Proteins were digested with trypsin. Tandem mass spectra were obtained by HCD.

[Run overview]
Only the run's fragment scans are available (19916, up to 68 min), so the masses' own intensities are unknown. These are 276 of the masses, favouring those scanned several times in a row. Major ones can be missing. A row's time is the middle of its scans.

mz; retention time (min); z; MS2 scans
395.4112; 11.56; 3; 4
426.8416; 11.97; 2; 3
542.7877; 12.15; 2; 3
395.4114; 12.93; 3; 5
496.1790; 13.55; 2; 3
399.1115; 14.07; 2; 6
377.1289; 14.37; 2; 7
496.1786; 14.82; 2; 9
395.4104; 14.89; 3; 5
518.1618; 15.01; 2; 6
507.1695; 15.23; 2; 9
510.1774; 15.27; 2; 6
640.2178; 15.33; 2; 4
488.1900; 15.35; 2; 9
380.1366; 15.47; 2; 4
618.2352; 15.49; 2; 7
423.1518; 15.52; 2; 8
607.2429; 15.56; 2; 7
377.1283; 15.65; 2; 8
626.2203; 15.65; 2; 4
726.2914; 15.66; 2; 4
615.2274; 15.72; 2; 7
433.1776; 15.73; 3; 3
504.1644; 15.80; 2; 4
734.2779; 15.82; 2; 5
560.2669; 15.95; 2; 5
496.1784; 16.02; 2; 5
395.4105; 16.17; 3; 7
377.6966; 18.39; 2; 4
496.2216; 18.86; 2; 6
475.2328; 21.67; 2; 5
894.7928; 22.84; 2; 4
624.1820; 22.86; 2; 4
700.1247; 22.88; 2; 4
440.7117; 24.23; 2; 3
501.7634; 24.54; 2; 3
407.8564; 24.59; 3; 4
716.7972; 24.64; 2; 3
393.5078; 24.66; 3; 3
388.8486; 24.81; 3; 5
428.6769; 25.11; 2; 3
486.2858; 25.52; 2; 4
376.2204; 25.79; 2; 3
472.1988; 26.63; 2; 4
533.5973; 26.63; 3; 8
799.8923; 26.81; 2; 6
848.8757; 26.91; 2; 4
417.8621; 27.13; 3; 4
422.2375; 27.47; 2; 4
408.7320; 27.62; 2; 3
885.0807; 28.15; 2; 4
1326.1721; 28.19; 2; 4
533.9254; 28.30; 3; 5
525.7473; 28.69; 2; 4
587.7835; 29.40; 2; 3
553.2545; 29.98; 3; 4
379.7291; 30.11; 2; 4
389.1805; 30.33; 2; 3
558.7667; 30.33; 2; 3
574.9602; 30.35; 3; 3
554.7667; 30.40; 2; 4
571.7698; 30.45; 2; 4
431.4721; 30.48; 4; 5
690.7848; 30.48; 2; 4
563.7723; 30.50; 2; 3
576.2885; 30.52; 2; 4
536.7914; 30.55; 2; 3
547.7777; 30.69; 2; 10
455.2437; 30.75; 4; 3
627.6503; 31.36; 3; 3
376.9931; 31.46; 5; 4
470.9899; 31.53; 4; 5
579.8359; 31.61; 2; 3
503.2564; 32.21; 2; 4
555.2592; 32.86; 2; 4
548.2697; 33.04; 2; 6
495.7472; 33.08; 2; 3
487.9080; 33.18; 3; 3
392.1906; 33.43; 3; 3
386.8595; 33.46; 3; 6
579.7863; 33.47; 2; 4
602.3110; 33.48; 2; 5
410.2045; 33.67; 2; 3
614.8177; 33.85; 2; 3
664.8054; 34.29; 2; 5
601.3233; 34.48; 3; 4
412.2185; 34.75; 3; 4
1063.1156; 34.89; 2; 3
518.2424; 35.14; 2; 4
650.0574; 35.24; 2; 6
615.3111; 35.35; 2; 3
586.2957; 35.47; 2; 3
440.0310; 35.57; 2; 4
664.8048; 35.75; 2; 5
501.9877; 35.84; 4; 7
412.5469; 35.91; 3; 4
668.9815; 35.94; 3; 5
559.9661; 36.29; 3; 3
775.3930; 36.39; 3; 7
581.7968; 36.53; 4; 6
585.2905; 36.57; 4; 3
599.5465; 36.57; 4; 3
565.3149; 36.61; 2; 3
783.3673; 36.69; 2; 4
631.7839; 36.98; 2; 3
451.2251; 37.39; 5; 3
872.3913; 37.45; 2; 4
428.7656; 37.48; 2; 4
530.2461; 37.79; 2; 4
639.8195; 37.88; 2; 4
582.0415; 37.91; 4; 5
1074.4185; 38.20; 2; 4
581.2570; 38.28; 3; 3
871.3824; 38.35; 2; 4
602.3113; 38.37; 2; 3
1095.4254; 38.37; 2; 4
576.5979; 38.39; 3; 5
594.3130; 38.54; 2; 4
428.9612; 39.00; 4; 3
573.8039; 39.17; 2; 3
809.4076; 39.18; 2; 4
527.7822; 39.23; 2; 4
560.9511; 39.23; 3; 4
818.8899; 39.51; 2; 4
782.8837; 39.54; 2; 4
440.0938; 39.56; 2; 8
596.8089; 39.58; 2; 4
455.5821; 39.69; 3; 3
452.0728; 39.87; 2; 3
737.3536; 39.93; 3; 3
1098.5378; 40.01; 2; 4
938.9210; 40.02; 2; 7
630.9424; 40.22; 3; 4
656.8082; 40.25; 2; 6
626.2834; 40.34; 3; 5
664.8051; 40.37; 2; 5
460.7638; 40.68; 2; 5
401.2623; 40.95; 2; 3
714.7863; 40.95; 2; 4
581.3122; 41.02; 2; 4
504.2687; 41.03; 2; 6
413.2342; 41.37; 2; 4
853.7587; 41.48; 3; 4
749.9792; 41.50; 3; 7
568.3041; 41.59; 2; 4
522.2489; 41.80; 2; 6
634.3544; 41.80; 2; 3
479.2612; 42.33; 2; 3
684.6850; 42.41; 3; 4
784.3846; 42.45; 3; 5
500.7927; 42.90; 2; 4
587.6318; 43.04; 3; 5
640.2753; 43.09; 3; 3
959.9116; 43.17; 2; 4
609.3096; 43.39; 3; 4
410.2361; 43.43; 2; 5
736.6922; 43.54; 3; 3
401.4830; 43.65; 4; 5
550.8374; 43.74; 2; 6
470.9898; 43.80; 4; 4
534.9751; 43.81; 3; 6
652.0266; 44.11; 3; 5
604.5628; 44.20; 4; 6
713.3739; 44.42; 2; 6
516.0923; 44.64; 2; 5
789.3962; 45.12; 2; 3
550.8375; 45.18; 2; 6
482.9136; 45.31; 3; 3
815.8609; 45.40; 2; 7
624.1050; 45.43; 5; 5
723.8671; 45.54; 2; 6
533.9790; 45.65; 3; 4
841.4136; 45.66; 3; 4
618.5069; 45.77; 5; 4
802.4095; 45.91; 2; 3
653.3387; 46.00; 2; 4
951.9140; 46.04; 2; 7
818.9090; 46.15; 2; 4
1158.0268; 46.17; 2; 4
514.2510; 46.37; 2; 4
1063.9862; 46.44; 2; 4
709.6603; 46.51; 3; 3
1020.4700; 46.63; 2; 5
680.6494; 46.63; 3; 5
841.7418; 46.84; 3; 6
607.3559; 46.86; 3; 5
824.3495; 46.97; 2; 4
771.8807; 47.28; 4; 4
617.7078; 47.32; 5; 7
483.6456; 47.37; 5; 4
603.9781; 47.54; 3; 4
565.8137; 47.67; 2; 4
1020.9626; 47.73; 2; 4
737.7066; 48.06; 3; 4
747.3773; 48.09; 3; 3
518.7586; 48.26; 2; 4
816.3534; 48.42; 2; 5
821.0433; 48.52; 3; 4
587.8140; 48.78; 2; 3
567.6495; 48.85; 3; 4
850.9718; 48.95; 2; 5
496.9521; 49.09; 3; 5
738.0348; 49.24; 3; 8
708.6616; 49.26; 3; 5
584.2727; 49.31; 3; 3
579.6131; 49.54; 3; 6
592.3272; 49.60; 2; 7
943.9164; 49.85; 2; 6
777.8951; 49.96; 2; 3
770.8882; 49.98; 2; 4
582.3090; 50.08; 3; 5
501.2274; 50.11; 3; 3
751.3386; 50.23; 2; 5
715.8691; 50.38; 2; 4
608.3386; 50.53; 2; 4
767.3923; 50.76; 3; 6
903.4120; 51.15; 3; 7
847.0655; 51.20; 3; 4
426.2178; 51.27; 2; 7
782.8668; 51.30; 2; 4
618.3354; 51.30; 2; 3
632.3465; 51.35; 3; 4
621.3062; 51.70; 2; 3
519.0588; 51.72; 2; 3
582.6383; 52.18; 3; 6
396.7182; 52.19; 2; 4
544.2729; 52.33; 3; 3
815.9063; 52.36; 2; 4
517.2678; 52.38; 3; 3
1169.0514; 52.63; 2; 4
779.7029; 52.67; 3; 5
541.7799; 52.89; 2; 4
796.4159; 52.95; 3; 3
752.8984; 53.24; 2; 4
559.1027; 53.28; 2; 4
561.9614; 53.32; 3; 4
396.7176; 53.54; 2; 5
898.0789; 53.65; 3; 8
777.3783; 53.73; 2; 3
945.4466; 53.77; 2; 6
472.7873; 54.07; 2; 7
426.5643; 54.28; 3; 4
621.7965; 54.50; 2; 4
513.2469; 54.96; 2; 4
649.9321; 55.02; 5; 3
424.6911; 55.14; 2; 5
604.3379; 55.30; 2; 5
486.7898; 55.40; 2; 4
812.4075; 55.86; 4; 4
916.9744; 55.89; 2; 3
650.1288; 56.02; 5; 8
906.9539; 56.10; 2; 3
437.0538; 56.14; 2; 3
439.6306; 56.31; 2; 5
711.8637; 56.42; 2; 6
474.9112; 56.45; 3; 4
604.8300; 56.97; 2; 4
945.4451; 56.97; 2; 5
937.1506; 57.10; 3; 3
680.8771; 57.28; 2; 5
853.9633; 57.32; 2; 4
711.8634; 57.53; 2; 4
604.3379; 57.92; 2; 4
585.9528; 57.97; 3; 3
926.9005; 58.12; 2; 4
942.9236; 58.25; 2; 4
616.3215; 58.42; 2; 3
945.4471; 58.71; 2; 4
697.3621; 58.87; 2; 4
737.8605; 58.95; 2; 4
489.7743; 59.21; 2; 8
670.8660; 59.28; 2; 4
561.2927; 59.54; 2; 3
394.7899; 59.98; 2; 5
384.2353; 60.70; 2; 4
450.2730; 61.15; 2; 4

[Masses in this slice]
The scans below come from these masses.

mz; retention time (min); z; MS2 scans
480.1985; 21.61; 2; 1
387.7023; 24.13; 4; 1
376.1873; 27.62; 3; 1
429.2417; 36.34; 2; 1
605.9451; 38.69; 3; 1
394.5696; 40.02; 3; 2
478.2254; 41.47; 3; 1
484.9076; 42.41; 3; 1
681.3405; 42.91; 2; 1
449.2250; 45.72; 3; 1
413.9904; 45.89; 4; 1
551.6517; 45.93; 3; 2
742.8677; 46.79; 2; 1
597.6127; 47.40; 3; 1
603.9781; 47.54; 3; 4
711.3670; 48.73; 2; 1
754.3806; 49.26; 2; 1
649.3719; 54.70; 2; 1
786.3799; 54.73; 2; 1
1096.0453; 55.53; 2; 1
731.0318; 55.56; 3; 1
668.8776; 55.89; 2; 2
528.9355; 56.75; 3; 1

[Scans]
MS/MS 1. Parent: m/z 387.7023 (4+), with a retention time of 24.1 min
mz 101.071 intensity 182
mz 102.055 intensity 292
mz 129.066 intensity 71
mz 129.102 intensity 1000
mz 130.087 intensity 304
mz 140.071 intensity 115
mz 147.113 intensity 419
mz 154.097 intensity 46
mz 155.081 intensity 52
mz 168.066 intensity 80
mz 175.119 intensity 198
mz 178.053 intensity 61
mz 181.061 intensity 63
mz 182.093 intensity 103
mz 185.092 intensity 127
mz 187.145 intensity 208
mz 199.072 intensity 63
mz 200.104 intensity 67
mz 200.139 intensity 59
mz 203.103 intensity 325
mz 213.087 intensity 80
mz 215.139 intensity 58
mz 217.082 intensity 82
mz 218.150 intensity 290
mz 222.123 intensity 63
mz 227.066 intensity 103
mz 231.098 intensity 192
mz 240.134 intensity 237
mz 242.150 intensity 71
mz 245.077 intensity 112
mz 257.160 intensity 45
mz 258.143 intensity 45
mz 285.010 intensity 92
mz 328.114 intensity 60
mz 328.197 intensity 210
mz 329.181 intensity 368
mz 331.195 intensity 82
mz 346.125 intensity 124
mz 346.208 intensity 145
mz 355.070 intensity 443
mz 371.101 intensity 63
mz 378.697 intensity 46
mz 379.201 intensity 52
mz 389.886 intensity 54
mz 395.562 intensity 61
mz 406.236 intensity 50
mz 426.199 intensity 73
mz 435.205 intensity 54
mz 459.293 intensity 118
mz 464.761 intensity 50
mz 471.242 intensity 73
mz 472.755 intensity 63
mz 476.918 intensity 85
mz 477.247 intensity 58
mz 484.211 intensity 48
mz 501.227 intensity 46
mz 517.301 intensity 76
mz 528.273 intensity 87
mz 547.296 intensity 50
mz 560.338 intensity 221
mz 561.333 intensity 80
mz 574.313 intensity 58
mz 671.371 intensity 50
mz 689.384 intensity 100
Fragment matches: 101.071 [imm Q], 102.055 [imm E], 129.102 [y1-H2O], 130.087 [y1-NH3], 147.113 [y1], 200.139 [y2-H2O], 203.103 [a2], 213.087 [b2-H2O], 218.150 [y2], 231.098 [b2], 328.114 [b3-H2O], 328.197 [y3-H2O], 329.181 [y3-NH3], 346.125 [b3], 346.208 [y3], 459.293 [y4], 464.761 [y8-NH3^2], 560.338 [y5], 671.371 [y6-H2O], 689.384 [y6]
Top candidate: TEDEKQKETIQAK (very high)

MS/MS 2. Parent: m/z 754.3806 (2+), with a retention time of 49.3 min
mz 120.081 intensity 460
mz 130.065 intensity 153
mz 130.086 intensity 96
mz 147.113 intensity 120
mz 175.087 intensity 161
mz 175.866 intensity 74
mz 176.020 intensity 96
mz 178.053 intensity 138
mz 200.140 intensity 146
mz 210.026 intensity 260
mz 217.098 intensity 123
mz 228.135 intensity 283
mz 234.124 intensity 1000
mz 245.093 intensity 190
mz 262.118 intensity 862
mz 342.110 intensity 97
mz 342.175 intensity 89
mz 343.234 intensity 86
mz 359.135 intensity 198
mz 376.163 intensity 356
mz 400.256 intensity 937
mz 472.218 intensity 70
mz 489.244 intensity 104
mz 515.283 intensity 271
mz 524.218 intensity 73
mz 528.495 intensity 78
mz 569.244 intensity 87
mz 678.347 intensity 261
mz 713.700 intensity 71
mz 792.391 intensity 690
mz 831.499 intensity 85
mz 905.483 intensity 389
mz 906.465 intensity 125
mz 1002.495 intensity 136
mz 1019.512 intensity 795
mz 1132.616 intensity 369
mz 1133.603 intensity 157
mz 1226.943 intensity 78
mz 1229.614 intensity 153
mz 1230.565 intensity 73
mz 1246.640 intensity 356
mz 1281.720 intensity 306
Fragment matches: 120.081 [imm F], 130.086 [y1-NH3], 147.113 [y1], 200.140 [internal NL-CO], 228.135 [internal NL], 234.124 [a2], 245.093 [b2-NH3], 262.118 [b2], 342.175 [internal NLN], 343.234 [y3], 359.135 [b3-NH3], 376.163 [b3], 400.256 [y4], 472.218 [b4-NH3], 489.244 [b4], 515.283 [y5], 678.347 [y6], 792.391 [y7], 905.483 [y8], 1002.495 [y9-NH3], 1019.512 [y9], 1132.616 [y10], 1229.614 [y11-NH3], 1246.640 [y11]
Top candidate: NFNLNINYDGPVK (very high)

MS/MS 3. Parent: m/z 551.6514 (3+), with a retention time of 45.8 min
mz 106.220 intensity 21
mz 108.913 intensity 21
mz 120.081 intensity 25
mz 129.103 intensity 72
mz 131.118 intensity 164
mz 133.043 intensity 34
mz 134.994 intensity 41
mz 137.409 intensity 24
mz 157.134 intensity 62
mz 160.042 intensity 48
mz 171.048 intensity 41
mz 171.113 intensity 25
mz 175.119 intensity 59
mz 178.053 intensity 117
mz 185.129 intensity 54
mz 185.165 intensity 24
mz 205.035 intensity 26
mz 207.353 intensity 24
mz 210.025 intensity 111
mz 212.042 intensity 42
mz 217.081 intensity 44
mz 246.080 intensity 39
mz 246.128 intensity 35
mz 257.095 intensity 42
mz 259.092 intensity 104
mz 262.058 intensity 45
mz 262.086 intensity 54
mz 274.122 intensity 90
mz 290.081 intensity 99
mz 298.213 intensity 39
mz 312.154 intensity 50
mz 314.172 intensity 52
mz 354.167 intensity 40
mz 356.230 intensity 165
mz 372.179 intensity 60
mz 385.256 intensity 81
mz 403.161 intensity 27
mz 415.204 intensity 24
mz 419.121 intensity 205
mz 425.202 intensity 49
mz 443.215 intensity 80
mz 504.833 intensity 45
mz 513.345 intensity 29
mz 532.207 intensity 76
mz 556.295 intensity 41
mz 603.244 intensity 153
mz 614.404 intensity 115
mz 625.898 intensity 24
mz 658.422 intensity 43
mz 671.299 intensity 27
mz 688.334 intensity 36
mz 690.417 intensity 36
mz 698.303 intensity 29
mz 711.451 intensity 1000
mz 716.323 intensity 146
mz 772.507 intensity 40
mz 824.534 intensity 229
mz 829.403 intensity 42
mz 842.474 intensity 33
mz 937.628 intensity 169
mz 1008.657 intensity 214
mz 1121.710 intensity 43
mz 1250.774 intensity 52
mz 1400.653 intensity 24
Fragment matches: 133.043 [imm C(cam)], 157.134 [internal IA-CO], 175.119 [y1], 185.129 [internal IA], 246.128 [a2], 259.092 [internal EE], 262.086 [internal C[Carbamidomethyl]E-CO], 274.122 [b2], 290.081 [internal C[Carbamidomethyl]E], 298.213 [internal IAI], 314.172 [internal EIA], 354.167 [internal EEI-H2O], 356.230 [y6^2], 372.179 [internal EEI], 385.256 [y3], 403.161 [b3], 419.121 [internal C[Carbamidomethyl]EE], 443.215 [internal EEIA], 504.833 [y9^2], 513.345 [y4], 532.207 [b4], 614.404 [y5], 625.898 [y11^2], 688.334 [a6], 690.417 [y12^2], 711.451 [y6], 716.323 [b6], 824.534 [y7], 829.403 [b7], 937.628 [y8], 1008.657 [y9], 1250.774 [y11]
Top candidate: IC[Carbamidomethyl]EEIAIIPTKPLR (very high)

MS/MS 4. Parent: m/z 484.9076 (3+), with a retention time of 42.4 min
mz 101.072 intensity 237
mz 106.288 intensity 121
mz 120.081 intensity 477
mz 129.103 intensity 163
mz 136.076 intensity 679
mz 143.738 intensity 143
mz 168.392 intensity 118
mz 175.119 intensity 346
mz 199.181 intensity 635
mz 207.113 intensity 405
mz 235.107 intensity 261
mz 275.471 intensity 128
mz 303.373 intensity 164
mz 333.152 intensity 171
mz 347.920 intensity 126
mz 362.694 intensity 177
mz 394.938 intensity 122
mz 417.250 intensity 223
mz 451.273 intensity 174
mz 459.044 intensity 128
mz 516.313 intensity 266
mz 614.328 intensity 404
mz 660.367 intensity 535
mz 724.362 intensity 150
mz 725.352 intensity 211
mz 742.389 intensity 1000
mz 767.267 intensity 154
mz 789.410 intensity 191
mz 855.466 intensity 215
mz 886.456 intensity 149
Fragment matches: 101.072 [imm Q], 120.081 [imm F], 136.076 [imm Y], 175.119 [y1], 207.113 [a2], 235.107 [b2], 417.250 [y3], 516.313 [y4], 660.367 [y6], 789.410 [y7], 886.456 [y8]
Top candidate: AYFGQPEGSVIER (very high)

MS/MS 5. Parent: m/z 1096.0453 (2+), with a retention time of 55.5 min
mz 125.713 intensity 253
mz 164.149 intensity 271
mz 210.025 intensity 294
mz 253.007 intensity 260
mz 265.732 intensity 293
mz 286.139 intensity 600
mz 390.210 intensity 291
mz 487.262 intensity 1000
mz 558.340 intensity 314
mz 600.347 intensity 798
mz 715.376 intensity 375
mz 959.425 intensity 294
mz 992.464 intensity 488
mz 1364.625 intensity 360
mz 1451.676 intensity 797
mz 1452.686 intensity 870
Fragment matches: 286.139 [b3], 390.210 [y3], 487.262 [y4], 600.347 [y5], 715.376 [y6], 992.464 [y8], 1451.676 [y12], 1452.686 [y12 M+1]
Top candidate: GIDVQQVSC[Carbamidomethyl]VINYDLPTNR (high)

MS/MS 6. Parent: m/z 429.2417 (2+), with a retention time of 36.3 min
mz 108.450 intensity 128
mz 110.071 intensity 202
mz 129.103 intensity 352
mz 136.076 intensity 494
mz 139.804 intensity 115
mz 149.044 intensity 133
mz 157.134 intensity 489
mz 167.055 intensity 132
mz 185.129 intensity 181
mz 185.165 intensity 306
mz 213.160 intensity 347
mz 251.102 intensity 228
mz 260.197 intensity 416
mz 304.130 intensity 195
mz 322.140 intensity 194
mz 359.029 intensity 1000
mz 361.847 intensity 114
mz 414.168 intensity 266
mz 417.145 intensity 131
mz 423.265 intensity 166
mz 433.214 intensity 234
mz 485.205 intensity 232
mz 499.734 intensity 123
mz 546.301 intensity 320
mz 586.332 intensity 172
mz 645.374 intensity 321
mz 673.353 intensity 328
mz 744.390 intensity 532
Fragment matches: 129.103 [y1-H2O], 136.076 [imm Y], 157.134 [a2], 185.129 [b2], 260.197 [y2], 304.130 [internal ASY-H2O], 322.140 [internal ASY], 414.168 [internal SYY], 423.265 [y3], 485.205 [internal ASYY], 586.332 [y4], 673.353 [y5], 744.390 [y6]
Top candidate: IASYYIK (very high)

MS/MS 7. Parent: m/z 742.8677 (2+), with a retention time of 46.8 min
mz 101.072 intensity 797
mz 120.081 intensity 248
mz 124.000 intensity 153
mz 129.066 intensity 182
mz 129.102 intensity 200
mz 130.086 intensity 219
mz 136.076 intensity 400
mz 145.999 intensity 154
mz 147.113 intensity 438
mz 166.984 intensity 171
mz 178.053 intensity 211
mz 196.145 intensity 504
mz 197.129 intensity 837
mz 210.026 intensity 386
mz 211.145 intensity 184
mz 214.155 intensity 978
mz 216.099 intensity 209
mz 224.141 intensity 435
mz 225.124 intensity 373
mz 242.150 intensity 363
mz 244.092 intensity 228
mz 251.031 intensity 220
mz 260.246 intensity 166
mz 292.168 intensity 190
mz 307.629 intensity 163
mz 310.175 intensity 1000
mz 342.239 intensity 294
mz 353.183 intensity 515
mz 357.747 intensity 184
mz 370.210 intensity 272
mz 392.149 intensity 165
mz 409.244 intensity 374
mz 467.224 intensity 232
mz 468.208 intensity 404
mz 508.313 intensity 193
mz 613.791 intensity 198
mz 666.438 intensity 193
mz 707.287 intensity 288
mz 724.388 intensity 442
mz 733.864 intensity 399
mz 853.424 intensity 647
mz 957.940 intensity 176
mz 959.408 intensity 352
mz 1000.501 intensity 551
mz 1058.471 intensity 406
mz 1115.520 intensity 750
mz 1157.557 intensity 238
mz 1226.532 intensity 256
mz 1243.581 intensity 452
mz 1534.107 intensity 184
Fragment matches: 101.072 [a1], 120.081 [imm F], 129.102 [y1-H2O], 130.086 [y1-NH3], 136.076 [imm Y], 147.113 [y1], 214.155 [a2], 216.099 [internal QD-CO], 224.141 [b2-H2O], 225.124 [b2-NH3], 242.150 [b2], 244.092 [internal QD], 292.168 [y2-H2O], 310.175 [y2], 353.183 [b3-NH3], 370.210 [b3], 409.244 [y3], 467.224 [b4-H2O], 468.208 [b4-NH3], 508.313 [y4], 724.388 [y6], 733.864 [precursor-H2O^2], 853.424 [y7], 959.408 [b8-H2O], 1000.501 [y8], 1058.471 [b9-H2O], 1115.520 [y9], 1157.557 [b10-H2O], 1243.581 [y10]
Top candidate: QLQDFETDVVYK (very high)

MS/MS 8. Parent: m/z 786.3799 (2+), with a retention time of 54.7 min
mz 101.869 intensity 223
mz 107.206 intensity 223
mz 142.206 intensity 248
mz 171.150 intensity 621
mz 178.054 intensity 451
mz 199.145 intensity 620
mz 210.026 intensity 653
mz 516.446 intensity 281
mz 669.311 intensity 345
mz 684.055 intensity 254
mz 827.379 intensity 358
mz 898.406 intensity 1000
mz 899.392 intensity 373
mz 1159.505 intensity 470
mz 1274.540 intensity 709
Fragment matches: 171.150 [a2], 199.145 [b2], 669.311 [y5], 827.379 [y7], 898.406 [y8], 1159.505 [y10], 1274.540 [y11]
Top candidate: VVVDNFASAMDFTR (high)

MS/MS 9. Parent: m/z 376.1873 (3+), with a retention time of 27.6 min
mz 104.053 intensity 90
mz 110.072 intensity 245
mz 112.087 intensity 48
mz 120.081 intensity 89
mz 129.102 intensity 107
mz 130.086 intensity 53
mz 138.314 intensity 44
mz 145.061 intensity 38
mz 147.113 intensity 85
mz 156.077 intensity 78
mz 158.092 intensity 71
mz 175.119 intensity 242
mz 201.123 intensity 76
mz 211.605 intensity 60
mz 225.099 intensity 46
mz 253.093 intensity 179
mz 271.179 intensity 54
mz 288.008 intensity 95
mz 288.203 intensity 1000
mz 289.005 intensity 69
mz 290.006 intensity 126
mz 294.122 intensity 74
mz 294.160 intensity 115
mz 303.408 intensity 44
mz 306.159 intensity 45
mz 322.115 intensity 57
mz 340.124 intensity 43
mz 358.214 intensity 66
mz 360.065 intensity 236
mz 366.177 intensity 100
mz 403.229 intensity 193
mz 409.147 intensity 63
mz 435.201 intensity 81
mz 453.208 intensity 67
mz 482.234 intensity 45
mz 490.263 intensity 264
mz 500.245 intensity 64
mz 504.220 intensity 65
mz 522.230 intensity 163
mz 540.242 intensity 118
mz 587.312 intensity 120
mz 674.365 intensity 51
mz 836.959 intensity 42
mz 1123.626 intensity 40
Fragment matches: 110.072 [imm H], 112.087 [imm R-NH3], 158.092 [y1-NH3], 175.119 [y1], 201.123 [a2], 225.099 [internal HS], 253.093 [internal DH], 271.179 [y2-NH3], 288.203 [y2], 294.160 [y5^2], 322.115 [internal DHS-H2O], 340.124 [internal DHS], 366.177 [b3], 403.229 [y3], 435.201 [b4-H2O], 453.208 [b4], 490.263 [y4], 522.230 [b5-H2O], 540.242 [b5], 587.312 [y5]
Top candidate: LDHSSPSDLR (very high)

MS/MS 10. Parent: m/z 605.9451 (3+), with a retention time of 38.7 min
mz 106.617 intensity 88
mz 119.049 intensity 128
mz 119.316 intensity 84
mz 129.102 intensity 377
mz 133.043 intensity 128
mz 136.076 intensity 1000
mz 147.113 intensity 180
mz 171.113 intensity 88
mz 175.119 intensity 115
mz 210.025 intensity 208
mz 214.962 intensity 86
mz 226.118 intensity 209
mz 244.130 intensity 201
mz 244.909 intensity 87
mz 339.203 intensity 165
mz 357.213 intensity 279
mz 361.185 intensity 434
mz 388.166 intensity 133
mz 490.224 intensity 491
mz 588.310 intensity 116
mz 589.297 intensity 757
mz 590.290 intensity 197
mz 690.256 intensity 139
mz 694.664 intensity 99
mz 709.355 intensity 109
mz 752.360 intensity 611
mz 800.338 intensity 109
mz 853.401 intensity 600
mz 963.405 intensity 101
Fragment matches: 133.043 [imm C(cam)], 136.076 [imm Y], 175.119 [y1], 226.118 [b2-H2O], 244.130 [b2], 339.203 [b3-H2O], 357.213 [b3], 361.185 [y3], 490.224 [y4], 589.297 [y5], 752.360 [y6], 853.401 [y7]
Top candidate: DKIPADC[Carbamidomethyl]YTYVEGER (very high)

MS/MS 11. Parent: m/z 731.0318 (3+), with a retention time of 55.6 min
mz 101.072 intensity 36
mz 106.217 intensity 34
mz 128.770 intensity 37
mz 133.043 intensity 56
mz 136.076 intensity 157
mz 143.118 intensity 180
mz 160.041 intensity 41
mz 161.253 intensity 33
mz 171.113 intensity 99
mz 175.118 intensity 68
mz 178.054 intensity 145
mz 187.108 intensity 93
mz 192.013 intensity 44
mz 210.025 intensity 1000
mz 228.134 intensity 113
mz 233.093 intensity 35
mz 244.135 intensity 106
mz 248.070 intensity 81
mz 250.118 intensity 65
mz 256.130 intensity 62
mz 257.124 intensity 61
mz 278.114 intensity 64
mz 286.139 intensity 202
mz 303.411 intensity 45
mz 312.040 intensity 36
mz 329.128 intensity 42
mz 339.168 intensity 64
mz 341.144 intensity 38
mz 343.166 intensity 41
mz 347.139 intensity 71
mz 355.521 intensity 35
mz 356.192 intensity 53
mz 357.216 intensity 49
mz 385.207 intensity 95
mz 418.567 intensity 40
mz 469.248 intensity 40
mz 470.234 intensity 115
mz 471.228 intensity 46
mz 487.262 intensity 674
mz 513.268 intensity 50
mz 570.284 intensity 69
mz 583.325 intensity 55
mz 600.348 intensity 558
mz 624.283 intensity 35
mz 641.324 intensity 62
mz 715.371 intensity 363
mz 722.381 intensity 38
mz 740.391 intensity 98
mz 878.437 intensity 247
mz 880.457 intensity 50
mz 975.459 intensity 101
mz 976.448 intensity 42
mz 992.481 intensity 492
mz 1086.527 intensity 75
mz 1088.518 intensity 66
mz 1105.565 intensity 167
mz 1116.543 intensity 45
The same neutral mass as scan 5, at another charge and at about the same time. The peaks in common include that scan's b3, y4, y5, y6 and y8.
Fragment matches: 101.072 [imm Q], 133.043 [imm C(cam)], 136.076 [imm Y], 143.118 [a2], 171.113 [b2], 175.118 [y1], 187.108 [internal VS], 228.134 [internal VQ], 244.135 [y4^2], 248.070 [internal SC[Carbamidomethyl]], 250.118 [internal NY-CO], 257.124 [internal QQ], 278.114 [internal NY], 286.139 [b3], 329.128 [internal VSC[Carbamidomethyl]-H2O], 347.139 [internal VSC[Carbamidomethyl]], 356.192 [internal VQQ], 357.216 [a4], 385.207 [b4], 469.248 [y4-H2O], 470.234 [y4-NH3], 487.262 [y4], 513.268 [b5], 583.325 [y5-NH3], 600.348 [y5], 641.324 [b6], 715.371 [y6], 722.381 [b7-H2O], 740.391 [b7], 878.437 [y7], 975.459 [y8-NH3], 992.481 [y8], 1086.527 [b10], 1105.565 [y9]
Top candidate: GIDVQQVSC[Carbamidomethyl]VINYDLPTNR (very high)

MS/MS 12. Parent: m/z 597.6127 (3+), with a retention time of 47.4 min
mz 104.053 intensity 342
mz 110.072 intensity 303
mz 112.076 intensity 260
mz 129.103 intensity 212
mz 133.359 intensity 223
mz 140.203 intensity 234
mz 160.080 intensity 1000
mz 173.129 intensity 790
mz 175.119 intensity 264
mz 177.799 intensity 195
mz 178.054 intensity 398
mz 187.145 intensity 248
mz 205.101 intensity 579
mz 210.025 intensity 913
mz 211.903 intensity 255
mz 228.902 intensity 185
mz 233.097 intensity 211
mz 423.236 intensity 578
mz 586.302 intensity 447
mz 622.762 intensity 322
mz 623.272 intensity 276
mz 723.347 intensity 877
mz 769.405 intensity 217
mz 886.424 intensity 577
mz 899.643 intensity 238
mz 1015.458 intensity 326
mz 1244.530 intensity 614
Fragment matches: 104.053 [imm M], 110.072 [imm H], 175.119 [y1], 205.101 [a2], 233.097 [b2], 423.236 [y3], 586.302 [y4], 622.762 [y9^2], 723.347 [y5], 886.424 [y6], 1015.458 [y7], 1244.530 [y9]
Top candidate: MTLSIDNEYHYTFR isolated at M+1 (very high)

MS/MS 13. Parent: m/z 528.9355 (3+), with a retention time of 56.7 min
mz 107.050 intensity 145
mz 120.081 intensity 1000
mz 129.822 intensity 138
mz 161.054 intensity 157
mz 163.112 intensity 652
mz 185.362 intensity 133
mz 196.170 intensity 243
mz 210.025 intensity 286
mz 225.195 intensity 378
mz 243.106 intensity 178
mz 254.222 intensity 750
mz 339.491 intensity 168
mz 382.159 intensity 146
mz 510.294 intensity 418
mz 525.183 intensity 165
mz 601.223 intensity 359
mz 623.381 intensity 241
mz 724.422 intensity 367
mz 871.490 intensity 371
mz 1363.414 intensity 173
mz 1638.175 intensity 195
Fragment matches: 120.081 [imm F], 510.294 [y4], 601.223 [b5], 623.381 [y5], 724.422 [y6], 871.490 [y7]
Top candidate: DNENQIFTIYSIK (high)

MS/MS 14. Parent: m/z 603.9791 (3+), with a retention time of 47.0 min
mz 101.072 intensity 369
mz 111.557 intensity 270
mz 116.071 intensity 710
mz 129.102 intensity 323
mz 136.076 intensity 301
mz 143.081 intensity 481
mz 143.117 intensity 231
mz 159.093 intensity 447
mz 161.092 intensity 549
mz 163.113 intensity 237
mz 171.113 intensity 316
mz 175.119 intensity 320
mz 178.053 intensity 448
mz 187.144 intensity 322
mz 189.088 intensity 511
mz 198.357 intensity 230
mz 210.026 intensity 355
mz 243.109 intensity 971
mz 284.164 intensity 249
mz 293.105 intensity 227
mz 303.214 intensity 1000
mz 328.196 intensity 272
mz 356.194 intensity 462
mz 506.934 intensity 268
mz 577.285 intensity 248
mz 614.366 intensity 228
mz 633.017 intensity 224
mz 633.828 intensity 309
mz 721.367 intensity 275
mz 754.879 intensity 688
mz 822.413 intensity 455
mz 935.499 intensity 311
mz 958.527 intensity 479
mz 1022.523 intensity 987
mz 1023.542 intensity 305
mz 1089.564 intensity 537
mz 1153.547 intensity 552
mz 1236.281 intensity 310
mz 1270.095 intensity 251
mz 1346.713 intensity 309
Fragment matches: 101.072 [imm Q], 143.117 [internal IG-CO], 161.092 [a2], 171.113 [internal IG], 175.119 [y1], 189.088 [b2], 243.109 [internal GGQ], 284.164 [b3-H2O], 303.214 [y2], 356.194 [internal IGGQ], 577.285 [y10^2], 633.828 [y11^2], 721.367 [y6], 754.879 [y14^2], 822.413 [y7], 935.499 [y8], 958.527 [y9-CH4SO], 1022.523 [y9], 1089.564 [b11], 1153.547 [y10]
Top candidate: STIGGQIMSLTGM[Oxidation]VDKR (very high)

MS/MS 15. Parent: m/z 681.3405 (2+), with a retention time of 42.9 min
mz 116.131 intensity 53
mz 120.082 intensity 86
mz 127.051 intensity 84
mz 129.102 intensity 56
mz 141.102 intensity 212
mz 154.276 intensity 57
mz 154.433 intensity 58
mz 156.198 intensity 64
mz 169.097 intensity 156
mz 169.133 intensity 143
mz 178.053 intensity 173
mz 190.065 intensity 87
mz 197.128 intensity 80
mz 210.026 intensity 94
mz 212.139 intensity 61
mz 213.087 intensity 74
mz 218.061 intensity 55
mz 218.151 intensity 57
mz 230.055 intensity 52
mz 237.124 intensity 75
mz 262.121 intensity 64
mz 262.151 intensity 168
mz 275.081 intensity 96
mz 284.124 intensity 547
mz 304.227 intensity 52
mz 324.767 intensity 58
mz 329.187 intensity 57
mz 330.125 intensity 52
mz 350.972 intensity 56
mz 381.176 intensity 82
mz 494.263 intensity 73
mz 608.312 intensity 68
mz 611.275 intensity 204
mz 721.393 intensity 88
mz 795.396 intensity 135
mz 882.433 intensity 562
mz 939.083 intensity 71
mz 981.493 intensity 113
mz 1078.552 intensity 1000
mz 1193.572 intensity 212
Fragment matches: 141.102 [a2], 169.097 [b2], 169.133 [internal PV-CO], 197.128 [internal PV], 213.087 [internal DP], 262.151 [y2], 284.124 [b3], 381.176 [b4], 611.275 [y5], 795.396 [y7], 882.433 [y8], 981.493 [y9], 1078.552 [y10], 1193.572 [y11]
Top candidate: PADPVSLAGYESR (very high)

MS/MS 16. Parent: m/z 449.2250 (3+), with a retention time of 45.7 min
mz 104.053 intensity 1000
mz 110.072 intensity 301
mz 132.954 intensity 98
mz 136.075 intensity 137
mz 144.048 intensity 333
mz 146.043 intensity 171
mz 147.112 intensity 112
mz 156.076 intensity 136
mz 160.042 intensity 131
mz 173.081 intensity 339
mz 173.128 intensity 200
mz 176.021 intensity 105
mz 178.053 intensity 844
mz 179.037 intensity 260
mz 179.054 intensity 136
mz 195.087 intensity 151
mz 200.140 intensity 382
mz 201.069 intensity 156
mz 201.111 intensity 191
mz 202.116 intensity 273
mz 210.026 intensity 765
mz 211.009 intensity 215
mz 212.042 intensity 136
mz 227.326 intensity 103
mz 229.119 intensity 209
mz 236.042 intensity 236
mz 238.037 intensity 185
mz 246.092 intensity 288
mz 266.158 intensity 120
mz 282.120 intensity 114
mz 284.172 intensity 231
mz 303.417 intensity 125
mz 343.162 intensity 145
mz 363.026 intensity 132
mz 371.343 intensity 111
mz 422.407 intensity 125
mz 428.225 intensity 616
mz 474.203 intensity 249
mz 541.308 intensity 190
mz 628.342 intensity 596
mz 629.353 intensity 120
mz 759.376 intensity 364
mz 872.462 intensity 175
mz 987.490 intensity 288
Fragment matches: 104.053 [imm M], 110.072 [imm H], 147.112 [y1], 246.092 [b2], 282.120 [internal SGH], 284.172 [y2], 343.162 [internal NID], 428.225 [y4], 474.203 [b4], 541.308 [y5], 628.342 [y6], 759.376 [y7], 872.462 [y8], 987.490 [y9]
Top candidate: MNIDLMSISGHK (very high)

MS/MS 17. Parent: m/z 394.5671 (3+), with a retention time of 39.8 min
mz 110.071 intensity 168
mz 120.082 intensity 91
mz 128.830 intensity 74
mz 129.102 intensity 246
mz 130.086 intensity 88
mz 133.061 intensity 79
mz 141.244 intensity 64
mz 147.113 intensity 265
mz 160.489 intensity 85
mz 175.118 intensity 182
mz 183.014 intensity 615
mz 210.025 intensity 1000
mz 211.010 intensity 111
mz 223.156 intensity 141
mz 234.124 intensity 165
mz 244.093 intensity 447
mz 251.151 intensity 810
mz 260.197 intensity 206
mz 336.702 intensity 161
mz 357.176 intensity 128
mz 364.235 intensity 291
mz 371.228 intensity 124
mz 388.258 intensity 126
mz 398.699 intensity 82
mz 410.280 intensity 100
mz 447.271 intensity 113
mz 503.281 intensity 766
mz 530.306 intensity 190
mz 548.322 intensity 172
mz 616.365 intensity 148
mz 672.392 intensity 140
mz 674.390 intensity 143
Fragment matches: 110.071 [imm H], 129.102 [y1-H2O], 130.086 [y1-NH3], 147.113 [y1], 223.156 [a2], 244.093 [internal DQ], 251.151 [b2], 260.197 [y2], 357.176 [internal IDQ], 364.235 [b3], 371.228 [y3-NH3], 388.258 [y3], 447.271 [b4-H2O], 503.281 [y4], 548.322 [b5-H2O], 616.365 [y5]
Top candidate: LHITTIDQLK (very high)

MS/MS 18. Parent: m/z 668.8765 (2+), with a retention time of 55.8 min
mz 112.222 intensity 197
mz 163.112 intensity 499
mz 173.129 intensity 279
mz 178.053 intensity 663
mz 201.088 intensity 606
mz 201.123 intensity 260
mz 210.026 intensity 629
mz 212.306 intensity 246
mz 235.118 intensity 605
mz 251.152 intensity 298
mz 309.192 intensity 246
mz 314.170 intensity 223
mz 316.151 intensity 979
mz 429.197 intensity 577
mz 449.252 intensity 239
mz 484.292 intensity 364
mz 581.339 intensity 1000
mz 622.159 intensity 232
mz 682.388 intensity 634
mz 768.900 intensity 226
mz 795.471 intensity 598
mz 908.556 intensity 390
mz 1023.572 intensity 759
Fragment matches: 173.129 [internal SL-CO], 201.088 [b2], 201.123 [internal SL], 235.118 [internal PH], 251.152 [internal HL], 314.170 [b3], 316.151 [internal SLD], 429.197 [b4], 449.252 [internal LTPH], 484.292 [y4], 581.339 [y5], 682.388 [y6], 795.471 [y7], 908.556 [y8], 1023.572 [y9]
Top candidate: [Acetyl]-ASLDLLTPHLSK (very high)

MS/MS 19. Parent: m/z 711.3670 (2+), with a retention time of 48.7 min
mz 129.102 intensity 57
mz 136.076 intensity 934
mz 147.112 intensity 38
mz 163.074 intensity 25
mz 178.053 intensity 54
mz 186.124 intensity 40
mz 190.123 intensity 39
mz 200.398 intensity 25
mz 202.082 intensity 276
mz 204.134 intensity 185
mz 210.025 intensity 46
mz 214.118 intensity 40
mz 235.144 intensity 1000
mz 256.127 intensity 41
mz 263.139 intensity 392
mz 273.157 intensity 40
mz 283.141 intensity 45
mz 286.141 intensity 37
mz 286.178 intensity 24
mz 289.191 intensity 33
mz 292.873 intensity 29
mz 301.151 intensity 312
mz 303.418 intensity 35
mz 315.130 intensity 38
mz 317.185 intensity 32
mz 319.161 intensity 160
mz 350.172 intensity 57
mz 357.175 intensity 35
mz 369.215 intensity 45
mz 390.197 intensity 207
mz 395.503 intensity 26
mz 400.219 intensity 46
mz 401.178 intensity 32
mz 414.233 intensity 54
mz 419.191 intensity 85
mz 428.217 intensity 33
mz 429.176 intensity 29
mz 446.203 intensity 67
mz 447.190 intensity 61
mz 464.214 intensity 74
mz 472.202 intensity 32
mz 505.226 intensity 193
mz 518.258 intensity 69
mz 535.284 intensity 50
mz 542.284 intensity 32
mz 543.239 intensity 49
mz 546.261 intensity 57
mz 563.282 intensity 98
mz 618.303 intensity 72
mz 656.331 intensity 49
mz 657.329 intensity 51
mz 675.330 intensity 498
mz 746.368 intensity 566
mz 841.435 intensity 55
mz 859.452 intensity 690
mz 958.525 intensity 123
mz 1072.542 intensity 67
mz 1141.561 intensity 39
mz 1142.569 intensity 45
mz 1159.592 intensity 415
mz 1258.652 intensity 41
Fragment matches: 129.102 [y1-H2O], 136.076 [imm Y], 147.112 [y1], 186.124 [y2-H2O], 202.082 [internal SN], 204.134 [y2], 214.118 [internal NV], 235.144 [a2], 263.139 [b2], 286.141 [internal GLD], 301.151 [y3-H2O], 319.161 [y3], 350.172 [b3], 357.175 [internal AGLD], 390.197 [y4], 400.219 [internal VSNV], 414.233 [internal SNVL], 446.203 [b4-H2O], 447.190 [b4-NH3], 464.214 [b4], 505.226 [y5], 535.284 [a5], 546.261 [b5-NH3], 563.282 [b5], 618.303 [y6], 675.330 [y7], 746.368 [y8], 841.435 [y9-H2O], 859.452 [y9], 958.525 [y10], 1142.569 [y12-NH3], 1159.592 [y12], 1258.652 [y13]
Top candidate: YVSNVLAGLDADGK (low) / YVSNVLAGIDADGK (low)
Leucine and isoleucine cannot be told apart here.

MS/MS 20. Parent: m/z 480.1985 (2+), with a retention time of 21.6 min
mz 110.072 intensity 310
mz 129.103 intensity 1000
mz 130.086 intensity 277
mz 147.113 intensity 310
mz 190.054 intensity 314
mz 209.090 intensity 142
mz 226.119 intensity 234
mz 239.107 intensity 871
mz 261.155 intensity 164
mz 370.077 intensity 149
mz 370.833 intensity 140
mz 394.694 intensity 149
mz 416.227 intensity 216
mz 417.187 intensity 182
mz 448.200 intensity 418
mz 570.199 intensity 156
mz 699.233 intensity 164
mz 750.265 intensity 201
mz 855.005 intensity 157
Fragment matches: 110.072 [imm H], 129.103 [y1-H2O], 130.086 [y1-NH3], 147.113 [y1], 190.054 [b1], 261.155 [y2], 448.200 [precursor-CH4SO^2], 570.199 [b4]
Top candidate: [Acetyl]-M[Oxidation]NHEENK (very high)

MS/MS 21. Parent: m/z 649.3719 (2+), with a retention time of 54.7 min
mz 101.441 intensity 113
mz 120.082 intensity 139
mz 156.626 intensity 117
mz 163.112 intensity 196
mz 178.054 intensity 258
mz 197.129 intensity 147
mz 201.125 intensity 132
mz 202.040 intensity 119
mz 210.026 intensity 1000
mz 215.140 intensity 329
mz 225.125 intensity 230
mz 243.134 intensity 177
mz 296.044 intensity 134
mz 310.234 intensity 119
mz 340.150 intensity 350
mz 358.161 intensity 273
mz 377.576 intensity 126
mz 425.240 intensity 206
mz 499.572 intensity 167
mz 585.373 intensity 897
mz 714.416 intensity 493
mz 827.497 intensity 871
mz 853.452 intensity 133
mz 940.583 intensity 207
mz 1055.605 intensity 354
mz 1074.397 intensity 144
Fragment matches: 201.125 [internal TV], 215.140 [a2], 225.125 [b2-H2O], 243.134 [b2], 340.150 [b3-H2O], 358.161 [b3], 585.373 [y5], 714.416 [y6], 827.497 [y7], 940.583 [y8], 1055.605 [y9]
Top candidate: ELDILEPTVIR (very high)

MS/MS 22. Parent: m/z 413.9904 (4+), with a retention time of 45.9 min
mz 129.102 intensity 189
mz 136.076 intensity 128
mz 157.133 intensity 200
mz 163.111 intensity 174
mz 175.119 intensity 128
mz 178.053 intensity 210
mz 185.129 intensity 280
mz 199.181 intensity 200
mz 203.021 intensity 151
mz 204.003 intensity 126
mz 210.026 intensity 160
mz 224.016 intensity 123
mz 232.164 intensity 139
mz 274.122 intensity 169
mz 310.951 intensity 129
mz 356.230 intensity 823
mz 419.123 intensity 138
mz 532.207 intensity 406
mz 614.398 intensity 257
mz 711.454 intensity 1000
The same neutral mass as scan 3, in a different charge state and at about the same time. Shared peaks include that scan's b2, b4, y1, y5, y6 and y6^2.
Fragment matches: 157.133 [internal IA-CO], 175.119 [y1], 185.129 [internal IA], 274.122 [b2], 356.230 [y6^2], 419.123 [internal C[Carbamidomethyl]EE], 532.207 [b4], 614.398 [y5], 711.454 [y6]
Top candidate: IC[Carbamidomethyl]EEIAIIPTKPLR (high)

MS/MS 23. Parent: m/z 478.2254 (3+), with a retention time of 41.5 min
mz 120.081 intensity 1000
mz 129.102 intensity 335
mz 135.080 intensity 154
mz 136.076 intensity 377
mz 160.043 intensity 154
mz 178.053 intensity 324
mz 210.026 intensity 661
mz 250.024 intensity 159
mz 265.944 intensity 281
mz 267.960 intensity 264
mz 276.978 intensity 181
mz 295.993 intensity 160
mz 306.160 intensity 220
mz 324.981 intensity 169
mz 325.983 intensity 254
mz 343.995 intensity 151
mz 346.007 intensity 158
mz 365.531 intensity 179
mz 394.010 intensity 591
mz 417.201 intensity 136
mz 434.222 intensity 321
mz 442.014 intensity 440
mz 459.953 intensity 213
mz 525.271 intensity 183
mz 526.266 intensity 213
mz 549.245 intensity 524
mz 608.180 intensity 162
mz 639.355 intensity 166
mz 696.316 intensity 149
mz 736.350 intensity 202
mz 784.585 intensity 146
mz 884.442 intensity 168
Fragment matches: 120.081 [imm F], 136.076 [imm Y], 306.160 [y2], 434.222 [y3], 549.245 [y4], 696.316 [y5], 736.350 [b6]
Top candidate: DKIYTDFDQMR isolated at M+1 (moderate)

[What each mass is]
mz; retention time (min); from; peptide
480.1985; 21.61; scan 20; [Acetyl]-M[Oxidation]NHEENK
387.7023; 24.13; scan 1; TEDEKQKETIQAK
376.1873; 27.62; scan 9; LDHSSPSDLR
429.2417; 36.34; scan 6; IASYYIK
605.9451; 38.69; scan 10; DKIPADC[Carbamidomethyl]YTYVEGER
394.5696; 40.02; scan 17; LHITTIDQLK
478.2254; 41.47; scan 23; DKIYTDFDQMR isolated at M+1 (uncertain)
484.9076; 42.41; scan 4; AYFGQPEGSVIER
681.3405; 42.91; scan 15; PADPVSLAGYESR
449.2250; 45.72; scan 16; MNIDLMSISGHK
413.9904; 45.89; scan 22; IC[Carbamidomethyl]EEIAIIPTKPLR
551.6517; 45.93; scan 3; IC[Carbamidomethyl]EEIAIIPTKPLR
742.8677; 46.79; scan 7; QLQDFETDVVYK
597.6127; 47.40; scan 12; MTLSIDNEYHYTFR isolated at M+1
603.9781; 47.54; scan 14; STIGGQIMSLTGM[Oxidation]VDKR
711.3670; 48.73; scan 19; YVSNVLAGLDADGK (I or L uncertain)
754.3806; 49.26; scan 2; NFNLNINYDGPVK
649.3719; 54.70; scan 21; ELDILEPTVIR
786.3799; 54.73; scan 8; VVVDNFASAMDFTR
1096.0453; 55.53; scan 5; GIDVQQVSC[Carbamidomethyl]VINYDLPTNR
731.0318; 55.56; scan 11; GIDVQQVSC[Carbamidomethyl]VINYDLPTNR
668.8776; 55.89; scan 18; [Acetyl]-ASLDLLTPHLSK
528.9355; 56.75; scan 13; DNENQIFTIYSIK